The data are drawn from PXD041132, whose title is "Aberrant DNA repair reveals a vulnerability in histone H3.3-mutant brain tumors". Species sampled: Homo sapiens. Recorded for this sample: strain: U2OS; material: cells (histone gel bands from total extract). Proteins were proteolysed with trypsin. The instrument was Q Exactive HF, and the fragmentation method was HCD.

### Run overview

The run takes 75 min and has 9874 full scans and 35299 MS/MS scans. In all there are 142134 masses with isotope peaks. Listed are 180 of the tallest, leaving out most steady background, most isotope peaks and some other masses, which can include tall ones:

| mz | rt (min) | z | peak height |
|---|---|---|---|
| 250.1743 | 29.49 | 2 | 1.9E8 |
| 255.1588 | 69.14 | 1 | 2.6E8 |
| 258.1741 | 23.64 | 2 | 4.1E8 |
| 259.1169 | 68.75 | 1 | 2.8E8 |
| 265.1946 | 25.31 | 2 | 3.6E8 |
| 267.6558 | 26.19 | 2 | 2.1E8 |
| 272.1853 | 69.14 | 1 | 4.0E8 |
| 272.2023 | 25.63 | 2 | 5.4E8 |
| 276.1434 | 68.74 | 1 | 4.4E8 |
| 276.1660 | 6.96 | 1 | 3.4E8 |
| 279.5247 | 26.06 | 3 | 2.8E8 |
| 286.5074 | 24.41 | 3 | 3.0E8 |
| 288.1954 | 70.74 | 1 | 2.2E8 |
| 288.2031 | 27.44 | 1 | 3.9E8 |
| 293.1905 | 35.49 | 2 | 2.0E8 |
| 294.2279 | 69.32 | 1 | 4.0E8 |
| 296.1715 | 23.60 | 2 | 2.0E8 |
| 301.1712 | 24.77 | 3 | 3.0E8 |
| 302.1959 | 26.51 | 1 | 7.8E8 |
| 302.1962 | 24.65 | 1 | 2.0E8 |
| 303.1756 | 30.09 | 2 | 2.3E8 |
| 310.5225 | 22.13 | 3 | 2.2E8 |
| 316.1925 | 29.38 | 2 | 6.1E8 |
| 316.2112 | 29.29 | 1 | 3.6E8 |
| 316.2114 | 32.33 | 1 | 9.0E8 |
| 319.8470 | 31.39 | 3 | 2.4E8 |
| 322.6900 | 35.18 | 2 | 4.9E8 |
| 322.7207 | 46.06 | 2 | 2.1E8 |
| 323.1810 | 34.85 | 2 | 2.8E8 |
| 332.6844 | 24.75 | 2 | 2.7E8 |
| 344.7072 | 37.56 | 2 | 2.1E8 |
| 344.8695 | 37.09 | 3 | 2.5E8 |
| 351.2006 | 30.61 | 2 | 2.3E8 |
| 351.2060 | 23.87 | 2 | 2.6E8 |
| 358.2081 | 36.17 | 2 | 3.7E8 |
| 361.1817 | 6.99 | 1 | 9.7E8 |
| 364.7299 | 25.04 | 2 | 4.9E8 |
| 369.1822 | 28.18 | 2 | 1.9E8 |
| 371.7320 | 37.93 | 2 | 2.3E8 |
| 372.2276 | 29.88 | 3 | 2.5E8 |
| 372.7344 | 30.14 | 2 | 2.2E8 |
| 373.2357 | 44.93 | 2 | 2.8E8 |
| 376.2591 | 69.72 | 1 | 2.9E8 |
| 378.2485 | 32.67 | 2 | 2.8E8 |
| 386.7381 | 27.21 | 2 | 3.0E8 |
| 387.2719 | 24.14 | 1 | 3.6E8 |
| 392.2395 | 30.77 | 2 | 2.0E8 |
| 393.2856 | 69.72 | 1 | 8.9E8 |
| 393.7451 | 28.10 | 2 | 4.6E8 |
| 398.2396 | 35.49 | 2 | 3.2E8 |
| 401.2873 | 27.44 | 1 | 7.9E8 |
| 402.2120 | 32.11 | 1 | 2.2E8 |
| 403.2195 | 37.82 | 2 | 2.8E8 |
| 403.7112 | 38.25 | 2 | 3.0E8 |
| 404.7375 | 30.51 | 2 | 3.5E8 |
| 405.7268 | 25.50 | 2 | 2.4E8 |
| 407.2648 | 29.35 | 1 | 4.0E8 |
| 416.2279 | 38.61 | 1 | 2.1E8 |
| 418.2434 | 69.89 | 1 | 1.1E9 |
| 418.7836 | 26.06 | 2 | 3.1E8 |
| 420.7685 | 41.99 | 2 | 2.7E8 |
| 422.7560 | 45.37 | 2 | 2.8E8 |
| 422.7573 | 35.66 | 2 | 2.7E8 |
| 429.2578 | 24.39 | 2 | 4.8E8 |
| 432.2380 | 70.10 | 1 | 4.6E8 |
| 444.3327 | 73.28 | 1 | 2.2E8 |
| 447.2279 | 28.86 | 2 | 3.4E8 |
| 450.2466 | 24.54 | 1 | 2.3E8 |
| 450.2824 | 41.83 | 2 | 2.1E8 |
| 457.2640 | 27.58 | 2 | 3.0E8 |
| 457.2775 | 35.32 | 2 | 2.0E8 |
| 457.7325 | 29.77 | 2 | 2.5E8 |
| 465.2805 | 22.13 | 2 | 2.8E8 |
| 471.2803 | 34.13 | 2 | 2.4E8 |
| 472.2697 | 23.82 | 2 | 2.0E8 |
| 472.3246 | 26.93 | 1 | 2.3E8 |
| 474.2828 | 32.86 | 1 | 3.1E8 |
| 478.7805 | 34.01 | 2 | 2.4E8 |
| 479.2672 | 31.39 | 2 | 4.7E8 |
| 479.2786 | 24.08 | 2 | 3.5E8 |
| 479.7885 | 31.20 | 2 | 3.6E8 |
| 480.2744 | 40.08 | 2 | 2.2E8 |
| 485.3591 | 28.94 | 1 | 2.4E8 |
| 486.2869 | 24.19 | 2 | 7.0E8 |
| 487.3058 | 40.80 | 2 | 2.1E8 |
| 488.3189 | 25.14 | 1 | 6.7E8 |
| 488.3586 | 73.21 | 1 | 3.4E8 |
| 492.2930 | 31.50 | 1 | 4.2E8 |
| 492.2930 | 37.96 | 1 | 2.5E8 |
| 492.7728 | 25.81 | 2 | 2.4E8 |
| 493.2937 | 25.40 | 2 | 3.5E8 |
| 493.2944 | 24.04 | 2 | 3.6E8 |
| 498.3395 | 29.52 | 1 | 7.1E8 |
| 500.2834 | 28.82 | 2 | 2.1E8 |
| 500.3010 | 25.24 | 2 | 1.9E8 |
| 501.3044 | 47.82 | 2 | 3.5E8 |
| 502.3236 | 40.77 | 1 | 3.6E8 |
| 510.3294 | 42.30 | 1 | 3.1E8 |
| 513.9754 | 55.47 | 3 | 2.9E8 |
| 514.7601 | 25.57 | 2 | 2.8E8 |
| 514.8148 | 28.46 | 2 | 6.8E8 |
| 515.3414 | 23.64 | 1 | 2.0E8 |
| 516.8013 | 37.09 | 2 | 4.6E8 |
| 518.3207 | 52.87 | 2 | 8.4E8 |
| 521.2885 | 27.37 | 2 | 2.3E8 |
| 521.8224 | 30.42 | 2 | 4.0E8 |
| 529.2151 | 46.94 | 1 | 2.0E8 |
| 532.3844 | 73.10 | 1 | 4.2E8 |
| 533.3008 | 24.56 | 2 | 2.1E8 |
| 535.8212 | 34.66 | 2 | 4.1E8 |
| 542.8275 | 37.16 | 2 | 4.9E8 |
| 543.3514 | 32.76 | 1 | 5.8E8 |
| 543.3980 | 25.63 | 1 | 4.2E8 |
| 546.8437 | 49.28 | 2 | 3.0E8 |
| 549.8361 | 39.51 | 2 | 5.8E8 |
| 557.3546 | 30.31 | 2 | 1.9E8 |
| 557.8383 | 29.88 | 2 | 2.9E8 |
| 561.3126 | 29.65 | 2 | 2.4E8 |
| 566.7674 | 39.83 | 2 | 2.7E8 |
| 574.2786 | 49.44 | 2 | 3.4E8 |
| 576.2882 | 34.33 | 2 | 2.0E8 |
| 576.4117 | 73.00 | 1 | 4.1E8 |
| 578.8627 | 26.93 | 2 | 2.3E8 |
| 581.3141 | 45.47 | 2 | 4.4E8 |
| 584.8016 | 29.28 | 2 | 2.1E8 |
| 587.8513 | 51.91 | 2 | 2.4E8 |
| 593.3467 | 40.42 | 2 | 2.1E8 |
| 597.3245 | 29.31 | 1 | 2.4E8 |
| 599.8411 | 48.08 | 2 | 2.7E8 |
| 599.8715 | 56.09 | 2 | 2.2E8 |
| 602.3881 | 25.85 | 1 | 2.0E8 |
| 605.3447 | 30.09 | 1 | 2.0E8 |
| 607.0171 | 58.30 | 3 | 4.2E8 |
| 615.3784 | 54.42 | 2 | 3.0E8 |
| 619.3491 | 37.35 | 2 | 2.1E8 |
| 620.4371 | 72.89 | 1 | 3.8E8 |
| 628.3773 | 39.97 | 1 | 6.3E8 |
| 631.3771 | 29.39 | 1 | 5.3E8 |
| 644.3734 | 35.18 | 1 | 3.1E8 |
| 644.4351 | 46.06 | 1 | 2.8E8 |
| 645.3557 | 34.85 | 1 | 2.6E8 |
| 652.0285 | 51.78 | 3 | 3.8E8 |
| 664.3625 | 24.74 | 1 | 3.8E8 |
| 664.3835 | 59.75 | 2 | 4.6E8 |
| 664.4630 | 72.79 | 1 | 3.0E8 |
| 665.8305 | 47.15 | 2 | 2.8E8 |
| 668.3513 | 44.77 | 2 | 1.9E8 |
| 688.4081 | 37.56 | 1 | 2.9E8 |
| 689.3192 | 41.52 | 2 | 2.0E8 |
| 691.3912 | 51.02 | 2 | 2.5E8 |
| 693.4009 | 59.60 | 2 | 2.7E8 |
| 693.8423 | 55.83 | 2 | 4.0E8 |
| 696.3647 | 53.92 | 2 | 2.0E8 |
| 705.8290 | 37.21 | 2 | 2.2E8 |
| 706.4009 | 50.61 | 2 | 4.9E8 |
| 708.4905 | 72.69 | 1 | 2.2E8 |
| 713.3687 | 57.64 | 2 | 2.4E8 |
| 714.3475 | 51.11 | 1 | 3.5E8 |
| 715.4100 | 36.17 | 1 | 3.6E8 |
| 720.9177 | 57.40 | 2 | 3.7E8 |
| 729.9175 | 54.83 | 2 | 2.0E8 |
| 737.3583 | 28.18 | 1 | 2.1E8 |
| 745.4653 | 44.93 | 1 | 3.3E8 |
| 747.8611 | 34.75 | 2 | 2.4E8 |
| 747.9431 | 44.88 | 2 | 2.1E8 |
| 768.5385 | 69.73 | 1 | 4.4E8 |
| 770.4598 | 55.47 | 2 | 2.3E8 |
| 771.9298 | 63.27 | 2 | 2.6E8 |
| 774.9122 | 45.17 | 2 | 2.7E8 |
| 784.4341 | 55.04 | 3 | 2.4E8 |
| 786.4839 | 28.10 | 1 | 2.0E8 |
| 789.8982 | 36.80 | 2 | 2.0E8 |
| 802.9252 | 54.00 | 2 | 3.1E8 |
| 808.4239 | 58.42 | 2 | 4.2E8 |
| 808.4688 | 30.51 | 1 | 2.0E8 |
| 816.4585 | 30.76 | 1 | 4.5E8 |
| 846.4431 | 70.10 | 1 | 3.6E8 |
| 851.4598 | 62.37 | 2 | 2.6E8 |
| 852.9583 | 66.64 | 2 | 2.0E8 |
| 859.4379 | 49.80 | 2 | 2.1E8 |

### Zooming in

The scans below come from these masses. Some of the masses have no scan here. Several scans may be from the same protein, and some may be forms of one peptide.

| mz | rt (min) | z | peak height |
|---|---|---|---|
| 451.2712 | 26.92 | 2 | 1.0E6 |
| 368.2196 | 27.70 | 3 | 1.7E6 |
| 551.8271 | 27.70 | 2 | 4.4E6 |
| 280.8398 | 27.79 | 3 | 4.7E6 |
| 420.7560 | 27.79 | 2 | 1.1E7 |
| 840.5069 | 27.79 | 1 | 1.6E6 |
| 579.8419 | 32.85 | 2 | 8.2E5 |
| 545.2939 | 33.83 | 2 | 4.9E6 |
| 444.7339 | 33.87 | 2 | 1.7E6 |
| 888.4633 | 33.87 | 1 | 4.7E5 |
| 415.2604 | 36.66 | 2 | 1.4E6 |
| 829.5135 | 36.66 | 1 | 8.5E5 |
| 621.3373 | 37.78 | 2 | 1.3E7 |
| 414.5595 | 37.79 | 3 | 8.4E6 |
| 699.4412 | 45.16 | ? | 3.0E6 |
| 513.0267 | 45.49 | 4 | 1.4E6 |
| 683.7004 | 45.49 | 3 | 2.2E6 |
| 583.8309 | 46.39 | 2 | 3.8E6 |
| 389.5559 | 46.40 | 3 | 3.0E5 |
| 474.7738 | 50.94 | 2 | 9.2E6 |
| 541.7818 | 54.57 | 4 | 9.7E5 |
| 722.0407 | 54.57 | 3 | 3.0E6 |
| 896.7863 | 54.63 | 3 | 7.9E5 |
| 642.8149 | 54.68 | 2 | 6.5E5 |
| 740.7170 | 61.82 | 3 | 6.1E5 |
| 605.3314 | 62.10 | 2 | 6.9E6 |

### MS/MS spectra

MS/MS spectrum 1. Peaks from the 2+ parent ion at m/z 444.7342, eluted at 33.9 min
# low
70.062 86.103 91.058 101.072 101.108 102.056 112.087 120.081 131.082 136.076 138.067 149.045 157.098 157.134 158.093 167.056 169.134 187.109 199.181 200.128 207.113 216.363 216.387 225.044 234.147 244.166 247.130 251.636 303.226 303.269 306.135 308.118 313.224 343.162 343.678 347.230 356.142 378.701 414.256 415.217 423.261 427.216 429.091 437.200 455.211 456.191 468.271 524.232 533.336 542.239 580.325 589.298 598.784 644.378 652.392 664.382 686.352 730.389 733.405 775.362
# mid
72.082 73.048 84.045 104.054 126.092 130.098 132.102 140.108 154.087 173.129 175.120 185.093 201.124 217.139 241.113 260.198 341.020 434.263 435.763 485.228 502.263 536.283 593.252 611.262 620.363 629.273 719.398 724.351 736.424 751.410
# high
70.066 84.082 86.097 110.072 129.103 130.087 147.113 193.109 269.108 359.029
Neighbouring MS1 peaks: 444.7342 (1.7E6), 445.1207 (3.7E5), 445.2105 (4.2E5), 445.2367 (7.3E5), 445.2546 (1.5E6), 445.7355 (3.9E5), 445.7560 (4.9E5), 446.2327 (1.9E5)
Explained peaks:
immonium V 72.08
immonium K-17 84.08
immonium L/I 86.10
immonium K 101.11
immonium M 104.05
immonium H 110.07
y1-18 129.10
y1-17 130.09
y1 147.11
internal SI-28 173.13
internal SV 187.11
internal SI 201.12
a2 241.11
y2 260.20
b2 269.11
b6-18^2 306.14
y3 347.23
b3 356.14
a4 427.22
y4 434.26
b4-18 437.20
b4 455.21
b5-18 524.23
y5 533.34
b5 542.24
b6-18 611.26
y6 620.36
b6 629.27
b7-18 724.35
y7 751.41
Candidates, best first:
  HMSVSSIK (very strong, 99%)

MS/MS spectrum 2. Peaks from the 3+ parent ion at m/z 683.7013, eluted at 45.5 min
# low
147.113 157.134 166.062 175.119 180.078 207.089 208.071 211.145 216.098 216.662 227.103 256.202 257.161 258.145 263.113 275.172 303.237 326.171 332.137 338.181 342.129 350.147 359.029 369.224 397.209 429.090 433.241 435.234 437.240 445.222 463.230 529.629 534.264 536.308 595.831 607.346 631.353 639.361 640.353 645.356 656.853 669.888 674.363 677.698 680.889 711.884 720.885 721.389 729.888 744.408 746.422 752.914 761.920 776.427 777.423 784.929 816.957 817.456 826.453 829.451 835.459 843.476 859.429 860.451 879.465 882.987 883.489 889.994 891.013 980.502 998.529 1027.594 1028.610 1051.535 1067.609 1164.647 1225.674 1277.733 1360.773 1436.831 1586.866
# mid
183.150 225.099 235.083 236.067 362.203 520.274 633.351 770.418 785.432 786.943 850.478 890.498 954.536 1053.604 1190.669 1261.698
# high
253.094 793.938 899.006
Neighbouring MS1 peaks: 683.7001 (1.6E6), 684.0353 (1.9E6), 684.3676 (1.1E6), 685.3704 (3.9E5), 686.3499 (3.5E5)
Explained peaks:
y1 147.11
internal PL-28 183.15
internal PL 211.15
internal SQ 216.10
a2 225.10
internal PE 227.10
b2-18 235.08
b2 253.09
y2-18 257.16
y2-17 258.15
y2 275.17
internal PEV 326.17
b3-18 332.14
internal HLS 338.18
b3 350.15
y3 362.20
internal PEVA 397.21
y4 433.24
a4 435.23
internal PLPE 437.24
b4-18 445.22
b4 463.23
y5 520.27
internal PEVAH 534.26
internal PLPEV 536.31
y10^2 595.83
internal PLPEVA 607.35
y11^2 631.35
y6 633.35
y17^3 645.36
prec-18^3 677.70
y12^2 680.89
y7 770.42
y14-18^2 784.93
y14-17^2 785.43
y14^2 793.94
y15^2 850.48
b8 859.43
y16-18^2 889.99
y16-17^2 890.50
y16^2 899.01
y8 954.54
y9 1053.60
y10 1190.67
y11 1261.70
y12 1360.77
y14 1586.87
Candidates, best first:
  DHPLPEVAHVK[Propionyl]HLSASQK (strong, 90%)

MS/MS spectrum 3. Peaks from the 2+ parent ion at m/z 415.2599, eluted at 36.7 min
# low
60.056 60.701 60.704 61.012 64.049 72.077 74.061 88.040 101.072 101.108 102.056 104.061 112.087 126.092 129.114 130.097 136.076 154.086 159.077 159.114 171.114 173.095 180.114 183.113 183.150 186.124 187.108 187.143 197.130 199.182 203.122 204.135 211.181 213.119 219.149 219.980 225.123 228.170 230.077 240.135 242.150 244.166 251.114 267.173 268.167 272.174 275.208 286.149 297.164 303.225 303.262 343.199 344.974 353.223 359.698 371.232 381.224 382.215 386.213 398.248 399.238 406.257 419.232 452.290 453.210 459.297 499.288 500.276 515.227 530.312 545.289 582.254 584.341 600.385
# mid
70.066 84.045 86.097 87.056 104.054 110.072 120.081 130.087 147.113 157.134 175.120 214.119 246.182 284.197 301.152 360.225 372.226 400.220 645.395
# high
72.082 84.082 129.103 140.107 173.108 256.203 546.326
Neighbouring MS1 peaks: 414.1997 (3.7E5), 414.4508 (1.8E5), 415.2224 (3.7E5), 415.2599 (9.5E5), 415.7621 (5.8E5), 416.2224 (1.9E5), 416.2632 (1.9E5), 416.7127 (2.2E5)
Explained peaks:
immonium V 72.08
immonium K-17 84.08
immonium N 87.06
immonium K 101.11
y1-18 129.10
y1-17 130.09
y1 147.11
a1 157.13
y2-18 228.17
y2 246.18
a2 256.20
b2-17 267.17
b2 284.20
internal SVN 301.15
y3-17 343.20
b3-18 353.22
y3 360.23
b3 371.23
internal VSVN 400.22
prec-18^2 406.26
b4-18 452.29
y4 459.30
y5 546.33
b5 584.34
y6 645.40
Candidates, best first:
  K[Propionyl]VSVNVK (strong, 90%)

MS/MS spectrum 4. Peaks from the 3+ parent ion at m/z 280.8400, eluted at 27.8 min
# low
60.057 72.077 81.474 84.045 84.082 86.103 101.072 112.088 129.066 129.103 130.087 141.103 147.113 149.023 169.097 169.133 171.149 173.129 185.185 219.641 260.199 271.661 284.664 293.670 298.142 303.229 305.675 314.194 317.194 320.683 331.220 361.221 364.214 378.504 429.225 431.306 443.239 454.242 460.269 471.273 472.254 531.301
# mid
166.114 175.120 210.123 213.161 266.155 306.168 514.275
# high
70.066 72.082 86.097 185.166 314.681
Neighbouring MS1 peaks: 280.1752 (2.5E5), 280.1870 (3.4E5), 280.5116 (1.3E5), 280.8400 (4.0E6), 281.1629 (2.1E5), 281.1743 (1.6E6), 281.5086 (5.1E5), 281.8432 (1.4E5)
Explained peaks:
immonium P 70.07
immonium V 72.08
immonium E-18 84.05
immonium L/I 86.10
immonium R-17 112.09
internal PA-28 141.10
y2^2 166.11
internal PA 169.10
y1 175.12
a2 185.17
y5^3 210.12
b2 213.16
y4^2 266.16
internal PAE 298.14
y5-18^2 305.68
y5-17^2 306.17
y2-17 314.19
y5^2 314.68
y2 331.22
y6^2 364.21
y3-17 443.24
internal PAER 454.24
y3 460.27
y4-17 514.28
y4 531.30
Candidates, best first:
  LVPAERR (very strong, 99%)

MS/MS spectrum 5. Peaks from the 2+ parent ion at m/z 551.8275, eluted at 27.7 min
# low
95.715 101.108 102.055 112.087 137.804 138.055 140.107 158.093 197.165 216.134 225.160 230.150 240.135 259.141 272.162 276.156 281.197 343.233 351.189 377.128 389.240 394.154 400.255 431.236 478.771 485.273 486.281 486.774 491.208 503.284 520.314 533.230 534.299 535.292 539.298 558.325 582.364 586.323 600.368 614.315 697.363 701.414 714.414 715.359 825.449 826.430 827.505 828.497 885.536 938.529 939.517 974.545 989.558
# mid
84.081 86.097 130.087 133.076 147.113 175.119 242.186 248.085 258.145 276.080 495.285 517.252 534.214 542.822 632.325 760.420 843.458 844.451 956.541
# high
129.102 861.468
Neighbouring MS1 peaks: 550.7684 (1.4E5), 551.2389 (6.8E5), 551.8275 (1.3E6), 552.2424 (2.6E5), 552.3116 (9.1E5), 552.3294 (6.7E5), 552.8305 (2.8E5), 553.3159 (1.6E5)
Explained peaks:
immonium K-17 84.08
immonium L/I 86.10
immonium K 101.11
immonium E 102.06
y1-18 129.10
y1-17 130.09
y1 147.11
b2-17 225.16
internal KT 230.15
b2 242.19
y2-18 258.15
y2 276.16
b3 343.23
y3 389.24
y7^2 431.24
b8^2 478.77
y4-18 485.27
y8-18^2 486.28
y8-17^2 486.77
y8^2 495.29
y4 503.28
prec-18^2 542.82
b5-18 582.36
b5 600.37
y5-18 614.32
y5 632.33
b6 714.41
y6 760.42
b7 827.51
y7-18 843.46
y7 861.47
b8-18 938.53
b8-17 939.52
b8 956.54
y8 989.56
Candidates, best first:
  LKTKENLEK (very strong, 99%)

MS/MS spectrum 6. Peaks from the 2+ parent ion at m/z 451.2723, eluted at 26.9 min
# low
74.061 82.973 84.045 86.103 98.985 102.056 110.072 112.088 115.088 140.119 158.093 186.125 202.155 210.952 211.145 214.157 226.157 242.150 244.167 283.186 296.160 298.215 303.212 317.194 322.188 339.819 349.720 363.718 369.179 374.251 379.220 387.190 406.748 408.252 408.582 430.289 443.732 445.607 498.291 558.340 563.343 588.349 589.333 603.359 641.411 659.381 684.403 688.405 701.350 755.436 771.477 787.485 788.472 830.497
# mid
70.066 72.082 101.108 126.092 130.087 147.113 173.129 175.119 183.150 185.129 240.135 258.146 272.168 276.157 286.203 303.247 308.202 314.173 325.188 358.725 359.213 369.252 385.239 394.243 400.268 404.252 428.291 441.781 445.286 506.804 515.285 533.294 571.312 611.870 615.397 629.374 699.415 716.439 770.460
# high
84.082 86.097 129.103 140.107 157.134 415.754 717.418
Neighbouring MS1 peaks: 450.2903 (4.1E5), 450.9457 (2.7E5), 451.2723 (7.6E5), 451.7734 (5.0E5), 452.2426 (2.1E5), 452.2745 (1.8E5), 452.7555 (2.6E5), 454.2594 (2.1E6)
Explained peaks:
immonium E-18 84.05
immonium K-17 84.08
immonium L/I 86.10
immonium K 101.11
immonium E 102.06
y1-18 129.10
y1-17 130.09
y1 147.11
a2 157.13
b2 185.13
y2-18 258.15
y2 276.16
internal K[Propionyl]E-18 296.16
internal LK[Propionyl] 298.22
internal K[Propionyl]E 314.17
y5^2 359.21
internal EKE-18 369.18
b3 369.25
internal EKE 387.19
y3 404.25
y6-18^2 406.75
y6^2 415.75
b4 498.29
y4-18 515.29
y4 533.29
internal K[Propionyl]EKE 571.31
y5 717.42
b6 755.44
y6 830.50
Candidates, best first:
  ALK[Propionyl]EKEK (strong, 90%)

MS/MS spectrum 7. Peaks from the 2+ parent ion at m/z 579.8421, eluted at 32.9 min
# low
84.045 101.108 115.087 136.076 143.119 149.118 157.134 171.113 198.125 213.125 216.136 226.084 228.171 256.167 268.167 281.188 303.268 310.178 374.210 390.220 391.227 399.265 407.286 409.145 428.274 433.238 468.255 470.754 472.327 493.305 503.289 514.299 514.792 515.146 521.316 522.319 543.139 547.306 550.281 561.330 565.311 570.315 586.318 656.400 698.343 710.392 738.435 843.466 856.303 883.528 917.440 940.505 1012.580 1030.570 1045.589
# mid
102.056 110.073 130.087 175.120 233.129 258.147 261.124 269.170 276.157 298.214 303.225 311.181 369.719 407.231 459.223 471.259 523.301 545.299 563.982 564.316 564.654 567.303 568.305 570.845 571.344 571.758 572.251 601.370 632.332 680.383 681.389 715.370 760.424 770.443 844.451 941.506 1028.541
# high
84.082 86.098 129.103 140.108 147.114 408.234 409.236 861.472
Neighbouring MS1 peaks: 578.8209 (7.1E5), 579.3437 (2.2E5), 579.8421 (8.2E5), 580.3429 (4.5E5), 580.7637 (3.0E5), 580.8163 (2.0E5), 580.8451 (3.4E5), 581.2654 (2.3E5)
Relative to scan 5, the neutral mass is about 56.03 Da heavier. Shared peaks include that scan's y1, y2, y4, y5, y6 and y7. Moved by the same mass: scan 5's b2 to 298.21, b3 to 399.27, b5 to 656.40, b6 to 770.44, b7 to 883.53.
Explained peaks:
immonium E-18 84.05
immonium K-17 84.08
immonium L/I 86.10
immonium K 101.11
immonium E 102.06
y1-18 129.10
y1-17 130.09
y1 147.11
y2-18 258.15
y2 276.16
b2-17 281.19
b2 298.21
b3 399.27
y4 503.29
y8-18^2 514.30
y8-17^2 514.79
y8^2 523.30
prec-18^2 570.85
prec-18^2+i 571.34
y5 632.33
b5 656.40
y6 760.42
b6 770.44
y7-18 843.47
y7-17 844.45
y7 861.47
b7 883.53
b8 1012.58
y8 1045.59
Candidates, best first:
  LK[Propionyl]TKENLEK (strong, 90%)

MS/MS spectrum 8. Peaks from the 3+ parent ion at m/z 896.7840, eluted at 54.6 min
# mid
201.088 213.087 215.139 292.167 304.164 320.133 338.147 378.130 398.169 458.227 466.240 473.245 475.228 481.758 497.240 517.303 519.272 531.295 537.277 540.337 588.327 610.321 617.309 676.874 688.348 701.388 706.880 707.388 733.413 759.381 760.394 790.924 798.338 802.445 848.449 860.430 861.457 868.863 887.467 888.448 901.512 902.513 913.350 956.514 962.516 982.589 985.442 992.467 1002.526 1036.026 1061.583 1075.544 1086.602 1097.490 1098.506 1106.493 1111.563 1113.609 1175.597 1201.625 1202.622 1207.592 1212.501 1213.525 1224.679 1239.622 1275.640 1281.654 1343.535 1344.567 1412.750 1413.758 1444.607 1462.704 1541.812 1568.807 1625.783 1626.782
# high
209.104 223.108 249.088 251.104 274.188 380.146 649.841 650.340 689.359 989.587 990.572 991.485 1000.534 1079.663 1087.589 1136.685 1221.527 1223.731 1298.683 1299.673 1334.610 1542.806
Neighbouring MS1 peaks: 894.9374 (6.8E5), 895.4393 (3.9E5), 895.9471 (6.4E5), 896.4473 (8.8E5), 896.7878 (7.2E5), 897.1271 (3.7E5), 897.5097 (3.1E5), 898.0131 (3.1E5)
Explained peaks:
b2 209.10
y2 274.19
b3-18 320.13
b3 338.15
b4 466.24
b9-17^2 473.25
b9^2 481.76
b5-18 519.27
b10^2 531.30
b5 537.28
y5 617.31
b12^2 676.87
y6 688.35
b13^2 733.41
y7 759.38
b14^2 790.92
b15^2 848.45
y8 860.43
b9 962.52
y9 991.49
b10 1061.58
y19^2 1075.54
y10 1106.49
b11-17 1207.59
y11 1221.53
y22^2 1239.62
y12 1334.61
y13 1462.70
y14 1625.78
y14+i 1626.78
Candidates, best first:
  HAEKAPTNIVYKIDDMTAAPMDVR at M+2 (very strong, 99%)

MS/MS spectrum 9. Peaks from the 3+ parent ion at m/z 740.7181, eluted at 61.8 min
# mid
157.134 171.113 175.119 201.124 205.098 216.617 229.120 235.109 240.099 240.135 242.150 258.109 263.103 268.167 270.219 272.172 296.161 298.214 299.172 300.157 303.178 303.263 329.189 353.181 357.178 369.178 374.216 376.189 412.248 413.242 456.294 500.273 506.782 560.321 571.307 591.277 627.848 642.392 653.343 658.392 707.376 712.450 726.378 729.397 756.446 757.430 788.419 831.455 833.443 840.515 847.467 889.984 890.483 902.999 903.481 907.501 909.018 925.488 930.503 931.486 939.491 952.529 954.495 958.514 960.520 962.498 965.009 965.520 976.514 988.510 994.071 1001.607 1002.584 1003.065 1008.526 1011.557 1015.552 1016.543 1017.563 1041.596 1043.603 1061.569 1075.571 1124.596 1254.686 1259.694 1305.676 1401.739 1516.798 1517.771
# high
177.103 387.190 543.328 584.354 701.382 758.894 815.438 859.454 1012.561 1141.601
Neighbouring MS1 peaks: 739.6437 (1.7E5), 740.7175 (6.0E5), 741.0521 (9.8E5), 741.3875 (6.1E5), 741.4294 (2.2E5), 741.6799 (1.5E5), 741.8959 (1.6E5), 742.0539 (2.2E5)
Explained peaks:
y1 175.12
a2 177.10
internal LD-28 201.12
b2 205.10
internal LD 229.12
internal FS 235.11
internal DF 263.10
internal K[Propionyl]L-28 270.22
internal K[Propionyl]L 298.21
internal DK[Propionyl] 300.16
y2 303.18
internal SDK[Propionyl]-18 369.18
y3 374.22
internal LDF 376.19
internal SDK[Propionyl] 387.19
y7-17^2 412.25
internal DK[Propionyl]L 413.24
internal SDK[Propionyl]L 500.27
y9^2 506.78
y10^2 571.31
y5 584.35
b5 591.28
y11^2 627.85
y12^2 701.38
y6 712.45
y13^2 758.89
y14^2 815.44
y7 840.52
y15^2 907.50
y16^2 965.01
y17^2 1008.53
y9 1012.56
y10 1141.60
y11 1254.69
y12 1401.74
y13 1516.80
Candidates, best first:
  GFSDK[Propionyl]LDFLEGDQKPLAQR (strong, 90%)

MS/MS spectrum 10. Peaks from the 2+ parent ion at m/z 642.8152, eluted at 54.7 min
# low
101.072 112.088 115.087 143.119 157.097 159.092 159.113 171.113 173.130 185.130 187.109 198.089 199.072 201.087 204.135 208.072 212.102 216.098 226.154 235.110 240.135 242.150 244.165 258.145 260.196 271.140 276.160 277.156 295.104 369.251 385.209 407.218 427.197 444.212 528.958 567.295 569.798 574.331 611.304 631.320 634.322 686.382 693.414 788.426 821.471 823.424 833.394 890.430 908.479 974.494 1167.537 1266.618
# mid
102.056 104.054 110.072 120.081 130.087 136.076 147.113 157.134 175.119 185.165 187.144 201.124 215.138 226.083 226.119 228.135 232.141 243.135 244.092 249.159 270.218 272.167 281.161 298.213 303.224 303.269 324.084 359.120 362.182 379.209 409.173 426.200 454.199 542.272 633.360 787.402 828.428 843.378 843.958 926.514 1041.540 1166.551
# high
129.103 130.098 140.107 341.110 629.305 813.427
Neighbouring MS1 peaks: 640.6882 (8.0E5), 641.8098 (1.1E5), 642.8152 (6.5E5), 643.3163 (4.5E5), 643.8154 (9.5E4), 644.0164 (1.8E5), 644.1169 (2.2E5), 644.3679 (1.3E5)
Explained peaks:
a1 102.06
immonium R-17 112.09
immonium F 120.08
immonium Y 136.08
y1 175.12
a2 216.10
b2-18 226.08
y2 232.14
b2 244.09
internal IK[Propionyl]-28 270.22
internal IK[Propionyl] 298.21
b3-18 341.11
b3 359.12
y3-17 362.18
y3 379.21
y6^2 407.22
b4-18 454.20
y4 542.27
y5 629.31
y6 813.43
y7 926.51
y8 1041.54
Candidates, best first:
  ENDIK[Propionyl]SYFGR (strong, 90%)

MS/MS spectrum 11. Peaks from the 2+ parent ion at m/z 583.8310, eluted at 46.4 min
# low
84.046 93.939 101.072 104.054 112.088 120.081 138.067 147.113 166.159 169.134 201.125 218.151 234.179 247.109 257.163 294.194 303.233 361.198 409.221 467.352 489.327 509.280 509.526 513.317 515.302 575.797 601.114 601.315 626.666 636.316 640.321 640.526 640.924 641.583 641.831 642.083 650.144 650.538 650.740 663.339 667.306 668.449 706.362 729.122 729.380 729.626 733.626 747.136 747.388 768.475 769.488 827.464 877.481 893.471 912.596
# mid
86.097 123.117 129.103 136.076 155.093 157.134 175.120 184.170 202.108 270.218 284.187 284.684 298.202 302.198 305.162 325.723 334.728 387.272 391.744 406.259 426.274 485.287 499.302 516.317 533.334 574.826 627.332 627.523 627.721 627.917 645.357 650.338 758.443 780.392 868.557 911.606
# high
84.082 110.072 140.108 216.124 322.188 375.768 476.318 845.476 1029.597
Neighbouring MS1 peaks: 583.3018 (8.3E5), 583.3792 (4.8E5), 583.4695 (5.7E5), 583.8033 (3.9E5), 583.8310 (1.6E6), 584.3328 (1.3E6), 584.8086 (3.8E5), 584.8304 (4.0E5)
Explained peaks:
immonium E-18 84.05
immonium L/I 86.10
immonium H 110.07
immonium R-17 112.09
y1 175.12
y2-17 257.16
a2 294.19
b2-17 305.16
b2 322.19
y3 387.27
b3 409.22
y8^2 515.30
y4 516.32
prec-18^2 574.83
y5 645.36
y6 758.44
b6 780.39
y7-18 827.46
y7 845.48
b7 893.47
y8 1029.60
Candidates, best first:
  HK[Propionyl]SIEEIVR (strong, 90%)

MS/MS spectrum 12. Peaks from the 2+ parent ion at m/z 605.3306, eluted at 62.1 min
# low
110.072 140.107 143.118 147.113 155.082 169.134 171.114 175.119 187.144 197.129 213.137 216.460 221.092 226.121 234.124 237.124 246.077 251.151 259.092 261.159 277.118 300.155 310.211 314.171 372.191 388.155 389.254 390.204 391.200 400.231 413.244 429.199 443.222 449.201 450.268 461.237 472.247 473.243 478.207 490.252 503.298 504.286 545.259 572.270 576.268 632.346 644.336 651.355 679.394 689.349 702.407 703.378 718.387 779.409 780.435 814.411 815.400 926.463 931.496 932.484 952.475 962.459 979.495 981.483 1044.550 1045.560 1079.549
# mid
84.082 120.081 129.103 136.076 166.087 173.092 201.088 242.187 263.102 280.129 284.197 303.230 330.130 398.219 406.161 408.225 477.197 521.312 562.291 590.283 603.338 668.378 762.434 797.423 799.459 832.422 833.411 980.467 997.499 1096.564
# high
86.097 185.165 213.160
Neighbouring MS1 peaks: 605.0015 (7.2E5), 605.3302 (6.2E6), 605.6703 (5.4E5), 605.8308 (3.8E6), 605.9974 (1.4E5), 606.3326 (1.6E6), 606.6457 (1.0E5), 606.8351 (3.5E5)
Explained peaks:
immonium K-17 84.08
immonium L/I 86.10
immonium F 120.08
internal VA-28 143.12
y1 166.09
internal VA 171.11
internal AE-28 173.09
a2 185.17
internal AE 201.09
b2 213.16
internal LK 242.19
internal EE 259.09
internal FL 261.16
y2-17 263.10
internal EF 277.12
y2 280.13
b3 284.20
internal VAE 300.16
internal AEE 330.13
internal FLK 389.25
y6-18^2 390.20
y3-17 391.20
internal EEF 406.16
y3 408.23
b4 413.24
internal VAEE 429.20
internal AEEF 477.20
y8-18^2 490.25
y4-18 503.30
y4-17 504.29
y4 521.31
y5-17 651.36
y5 668.38
b6 689.35
y6-18 779.41
y6 797.42
y7 926.46
y8-18 979.50
y8-17 980.47
y8 997.50
y9-17 1079.55
y9 1096.56
Candidates, best first:
  IVAEEFLKNF (very strong, 99%)

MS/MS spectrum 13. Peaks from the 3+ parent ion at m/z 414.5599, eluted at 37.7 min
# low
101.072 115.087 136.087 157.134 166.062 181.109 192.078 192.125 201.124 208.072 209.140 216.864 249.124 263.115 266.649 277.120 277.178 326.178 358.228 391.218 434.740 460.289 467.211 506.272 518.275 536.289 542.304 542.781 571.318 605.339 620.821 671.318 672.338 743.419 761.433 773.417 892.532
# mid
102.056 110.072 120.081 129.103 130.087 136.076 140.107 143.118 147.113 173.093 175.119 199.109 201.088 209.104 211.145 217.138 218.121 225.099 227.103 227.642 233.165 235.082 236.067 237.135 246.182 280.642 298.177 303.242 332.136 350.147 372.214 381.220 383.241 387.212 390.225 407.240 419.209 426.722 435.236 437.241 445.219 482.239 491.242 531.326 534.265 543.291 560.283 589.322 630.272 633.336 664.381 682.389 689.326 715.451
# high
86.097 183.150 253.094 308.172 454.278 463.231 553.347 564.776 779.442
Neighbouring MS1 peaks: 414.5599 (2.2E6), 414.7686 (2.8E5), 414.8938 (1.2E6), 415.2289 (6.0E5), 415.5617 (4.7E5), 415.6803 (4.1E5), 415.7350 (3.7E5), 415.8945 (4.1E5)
Relative to scan 2, this peptide measures about 807.42 Da lighter. Recurring here: that scan's b2, b3, b4 and y1. Shifted by that mass, divided by the ion's charge: scan 2's y9 to 246.18 (y2 here), y10 to 383.24 (y3 here), y10^2 to 192.13 (y3^2 here), y11 to 454.28 (y4 here), y11^2 to 227.64 (y4^2 here).
Explained peaks:
immonium L/I 86.10
immonium E 102.06
immonium H 110.07
y1-18 129.10
y1-17 130.09
y1 147.11
internal AH-28 181.11
internal PL-28 183.15
y3^2 192.13
internal PE-28 199.11
internal AH 209.10
internal HV-28 209.14
internal PL 211.15
a2 225.10
internal PE 227.10
y4^2 227.64
b2-18 235.08
internal HV 237.14
y2 246.18
b2 253.09
y5^2 277.18
b5^2 280.64
internal VAH 308.17
b3-18 332.14
b3 350.15
y7-18^2 381.22
y3 383.24
y7^2 390.23
internal VAHV 407.24
a4 435.24
internal PLPE 437.24
b4-18 445.22
y4 454.28
b4 463.23
internal PEVAH 534.27
y5 553.35
b5 560.28
internal PEVAHV 633.34
y6-18 664.38
b6-18 671.32
y6 682.39
b6 689.33
y7-18 761.43
y7 779.44
y8 892.53
Candidates, best first:
  DHPLPEVAHVK (very strong, 99%)

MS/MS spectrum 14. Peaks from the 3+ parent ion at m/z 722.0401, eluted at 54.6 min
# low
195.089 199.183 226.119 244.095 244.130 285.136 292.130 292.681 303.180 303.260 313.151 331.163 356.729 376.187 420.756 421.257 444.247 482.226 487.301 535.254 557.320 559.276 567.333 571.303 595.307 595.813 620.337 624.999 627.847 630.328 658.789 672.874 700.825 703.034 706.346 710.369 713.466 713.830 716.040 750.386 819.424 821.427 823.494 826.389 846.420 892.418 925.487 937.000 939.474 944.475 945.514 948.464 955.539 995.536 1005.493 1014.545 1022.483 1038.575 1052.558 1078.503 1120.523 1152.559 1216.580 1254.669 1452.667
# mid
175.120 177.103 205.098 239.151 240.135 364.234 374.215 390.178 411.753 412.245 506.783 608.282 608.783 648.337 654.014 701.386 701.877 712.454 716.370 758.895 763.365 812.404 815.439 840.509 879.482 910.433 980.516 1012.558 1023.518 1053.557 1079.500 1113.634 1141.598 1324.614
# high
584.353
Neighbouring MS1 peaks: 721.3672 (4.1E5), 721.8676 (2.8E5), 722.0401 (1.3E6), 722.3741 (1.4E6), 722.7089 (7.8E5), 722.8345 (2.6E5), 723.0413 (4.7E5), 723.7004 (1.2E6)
Relative to scan 9, the neutral mass is about 56.03 Da lighter. Recurring here: that scan's y9, y9^2, y10, y10^2, y11^2, y12^2, y13^2 and y14^2. Shifted by that mass, divided by the ion's charge: that scan's b5 to 535.25, y15^2 to 879.48, y16^2 to 937.00, y17^2 to 980.52.
Explained peaks:
y1 175.12
a2 177.10
b2 205.10
internal DQ 244.10
internal DK 244.13
b3 292.13
y5^2 292.68
y2 303.18
internal SDK-18 313.15
internal SDK 331.16
y6^2 356.73
y3 374.22
internal LDF 376.19
y7-17^2 412.25
y7^2 420.76
internal SDKL 444.25
y4 487.30
y9^2 506.78
b5 535.25
y5-17 567.33
y10^2 571.30
y5 584.35
y16^3 625.00
y11^2 627.85
b6-18 630.33
b6 648.34
y17^3 654.01
y12^2 701.39
y18^3 703.03
y6 712.45
prec-18^3 716.04
prec-17^3 716.37
y13-17^2 750.39
y13^2 758.90
b7 763.37
y14^2 815.44
y7 840.51
y15^2 879.48
b8-18 892.42
b8 910.43
y16^2 937.00
y8 955.54
y17^2 980.52
y9-17 995.54
y9 1012.56
b9 1023.52
y10 1141.60
b10 1152.56
b12 1324.61
b13 1452.67
Candidates, best first:
  GFSDKLDFLEGDQKPLAQR (very strong, 99%)
Likely interfering peptide: LLHGFNAEGIHFS [z=2] - b3 364.23, y3 390.18, b4 421.26, b9 939.47, b10 1052.56, y10 1078.50

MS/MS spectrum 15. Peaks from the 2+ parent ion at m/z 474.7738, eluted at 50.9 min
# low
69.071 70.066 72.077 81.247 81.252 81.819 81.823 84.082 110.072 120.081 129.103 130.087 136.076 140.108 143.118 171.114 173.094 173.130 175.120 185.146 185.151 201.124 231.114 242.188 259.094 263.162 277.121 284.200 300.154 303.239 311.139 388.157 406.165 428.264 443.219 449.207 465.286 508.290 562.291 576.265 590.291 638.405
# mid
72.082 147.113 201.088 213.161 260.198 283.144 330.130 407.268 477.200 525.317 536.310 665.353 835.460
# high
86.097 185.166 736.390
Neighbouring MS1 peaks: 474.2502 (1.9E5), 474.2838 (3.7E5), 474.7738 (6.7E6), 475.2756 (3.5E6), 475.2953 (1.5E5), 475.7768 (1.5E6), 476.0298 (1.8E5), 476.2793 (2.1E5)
Against scan 12, the neutral mass is about 261.11 Da lighter. Recurring here: scan 12's b2 and b3. Shifted by that mass: scan 12's y3 to 147.11 (y1 here), y4 to 260.20 (y2 here), y5 to 407.27 (y3 here), y6 to 536.31 (y4 here), y7 to 665.35 (y5 here).
Explained peaks:
immonium V 72.08
immonium K-17 84.08
immonium L/I 86.10
immonium F 120.08
y1-18 129.10
y1-17 130.09
internal VA-28 143.12
y1 147.11
internal VA 171.11
internal AE-28 173.09
a2 185.17
internal AE 201.09
b2 213.16
y2-18 242.19
internal EE 259.09
y2 260.20
internal EF 277.12
b3 284.20
internal VAE 300.15
internal AEE 330.13
internal EEF 406.17
y3 407.27
internal AEEF 477.20
y4 536.31
y5 665.35
y6 736.39
y7 835.46
Candidates, best first:
  IVAEEFLK (very strong, 99%)

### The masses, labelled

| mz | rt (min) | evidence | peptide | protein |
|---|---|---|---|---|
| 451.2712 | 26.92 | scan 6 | ALK[Propionyl]EKEK | COX4I1 (or a close relative) |
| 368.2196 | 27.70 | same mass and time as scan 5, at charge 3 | LKTKENLEK | CAVIN1 |
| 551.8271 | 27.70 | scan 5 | LKTKENLEK | CAVIN1 |
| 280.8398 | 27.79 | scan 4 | LVPAERR | CAVIN1 |
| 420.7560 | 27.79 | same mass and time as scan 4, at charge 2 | LVPAERR | CAVIN1 |
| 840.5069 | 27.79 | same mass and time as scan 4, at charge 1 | LVPAERR | CAVIN1 |
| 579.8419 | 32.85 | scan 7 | LK[Propionyl]TKENLEK | CAVIN1 |
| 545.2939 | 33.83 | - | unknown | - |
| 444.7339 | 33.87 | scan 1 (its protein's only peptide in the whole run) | HMSVSSIK | RPA2 (rests on one peptide) |
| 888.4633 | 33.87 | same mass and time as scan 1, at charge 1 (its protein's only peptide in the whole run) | HMSVSSIK | RPA2 (rests on one peptide) |
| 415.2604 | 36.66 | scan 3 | K[Propionyl]VSVNVK | CAVIN1 |
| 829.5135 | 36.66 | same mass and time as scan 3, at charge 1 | K[Propionyl]VSVNVK | CAVIN1 |
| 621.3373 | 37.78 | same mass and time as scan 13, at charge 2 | DHPLPEVAHVK | COX4I1 |
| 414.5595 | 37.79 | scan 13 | DHPLPEVAHVK | COX4I1 |
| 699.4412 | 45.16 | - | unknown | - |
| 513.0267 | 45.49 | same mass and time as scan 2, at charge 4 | DHPLPEVAHVK[Propionyl]HLSASQK | COX4I1 |
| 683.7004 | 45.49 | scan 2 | DHPLPEVAHVK[Propionyl]HLSASQK | COX4I1 |
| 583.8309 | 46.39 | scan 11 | HK[Propionyl]SIEEIVR | FEN1 |
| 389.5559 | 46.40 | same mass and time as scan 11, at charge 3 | HK[Propionyl]SIEEIVR | FEN1 |
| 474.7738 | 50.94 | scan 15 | IVAEEFLK | ARPC4 |
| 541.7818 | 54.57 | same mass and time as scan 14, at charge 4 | GFSDKLDFLEGDQKPLAQR | EBNA1BP2 |
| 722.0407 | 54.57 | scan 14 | GFSDKLDFLEGDQKPLAQR | EBNA1BP2 |
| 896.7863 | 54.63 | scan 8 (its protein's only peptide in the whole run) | HAEKAPTNIVYKIDDMTAAPMDVR at M+2 | RPA2 (rests on one peptide) |
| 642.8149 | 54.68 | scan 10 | ENDIK[Propionyl]SYFGR | FEN1 |
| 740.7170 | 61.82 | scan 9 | GFSDK[Propionyl]LDFLEGDQKPLAQR | EBNA1BP2 |
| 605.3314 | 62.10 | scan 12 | IVAEEFLKNF | ARPC4 |

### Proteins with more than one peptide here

- Scans 1 and 8: 2 peptides of Replication protein A 32 kDa subunit (RPA2, P15927). These scans cover residues 82-105 and 236-243 of its 270 residues.
- Scans 2, 6 and 13: 3 peptides of Cytochrome c oxidase subunit 4 isoform 1, mitochondrial (COX4I1, P13073). These scans cover residues 43-67 of its 169 residues. 1 of the peptides could also come from a close relative.
- Scans 3, 4, 5 and 7: 3 peptides of Caveolae-associated protein 1 (CAVIN1, Q6NZI2). These scans cover residues 116-122, 257-265 and 281-287 of its 390 residues.
- Scans 10 and 11: 2 peptides of Flap endonuclease 1 (FEN1, P39748). These scans cover residues 20-29 and 253-261 of its 380 residues.
- Scans 12 and 15: 2 peptides of Actin-related protein 2/3 complex subunit 4 (ARPC4, P59998). These scans cover residues 159-168 of its 168 residues.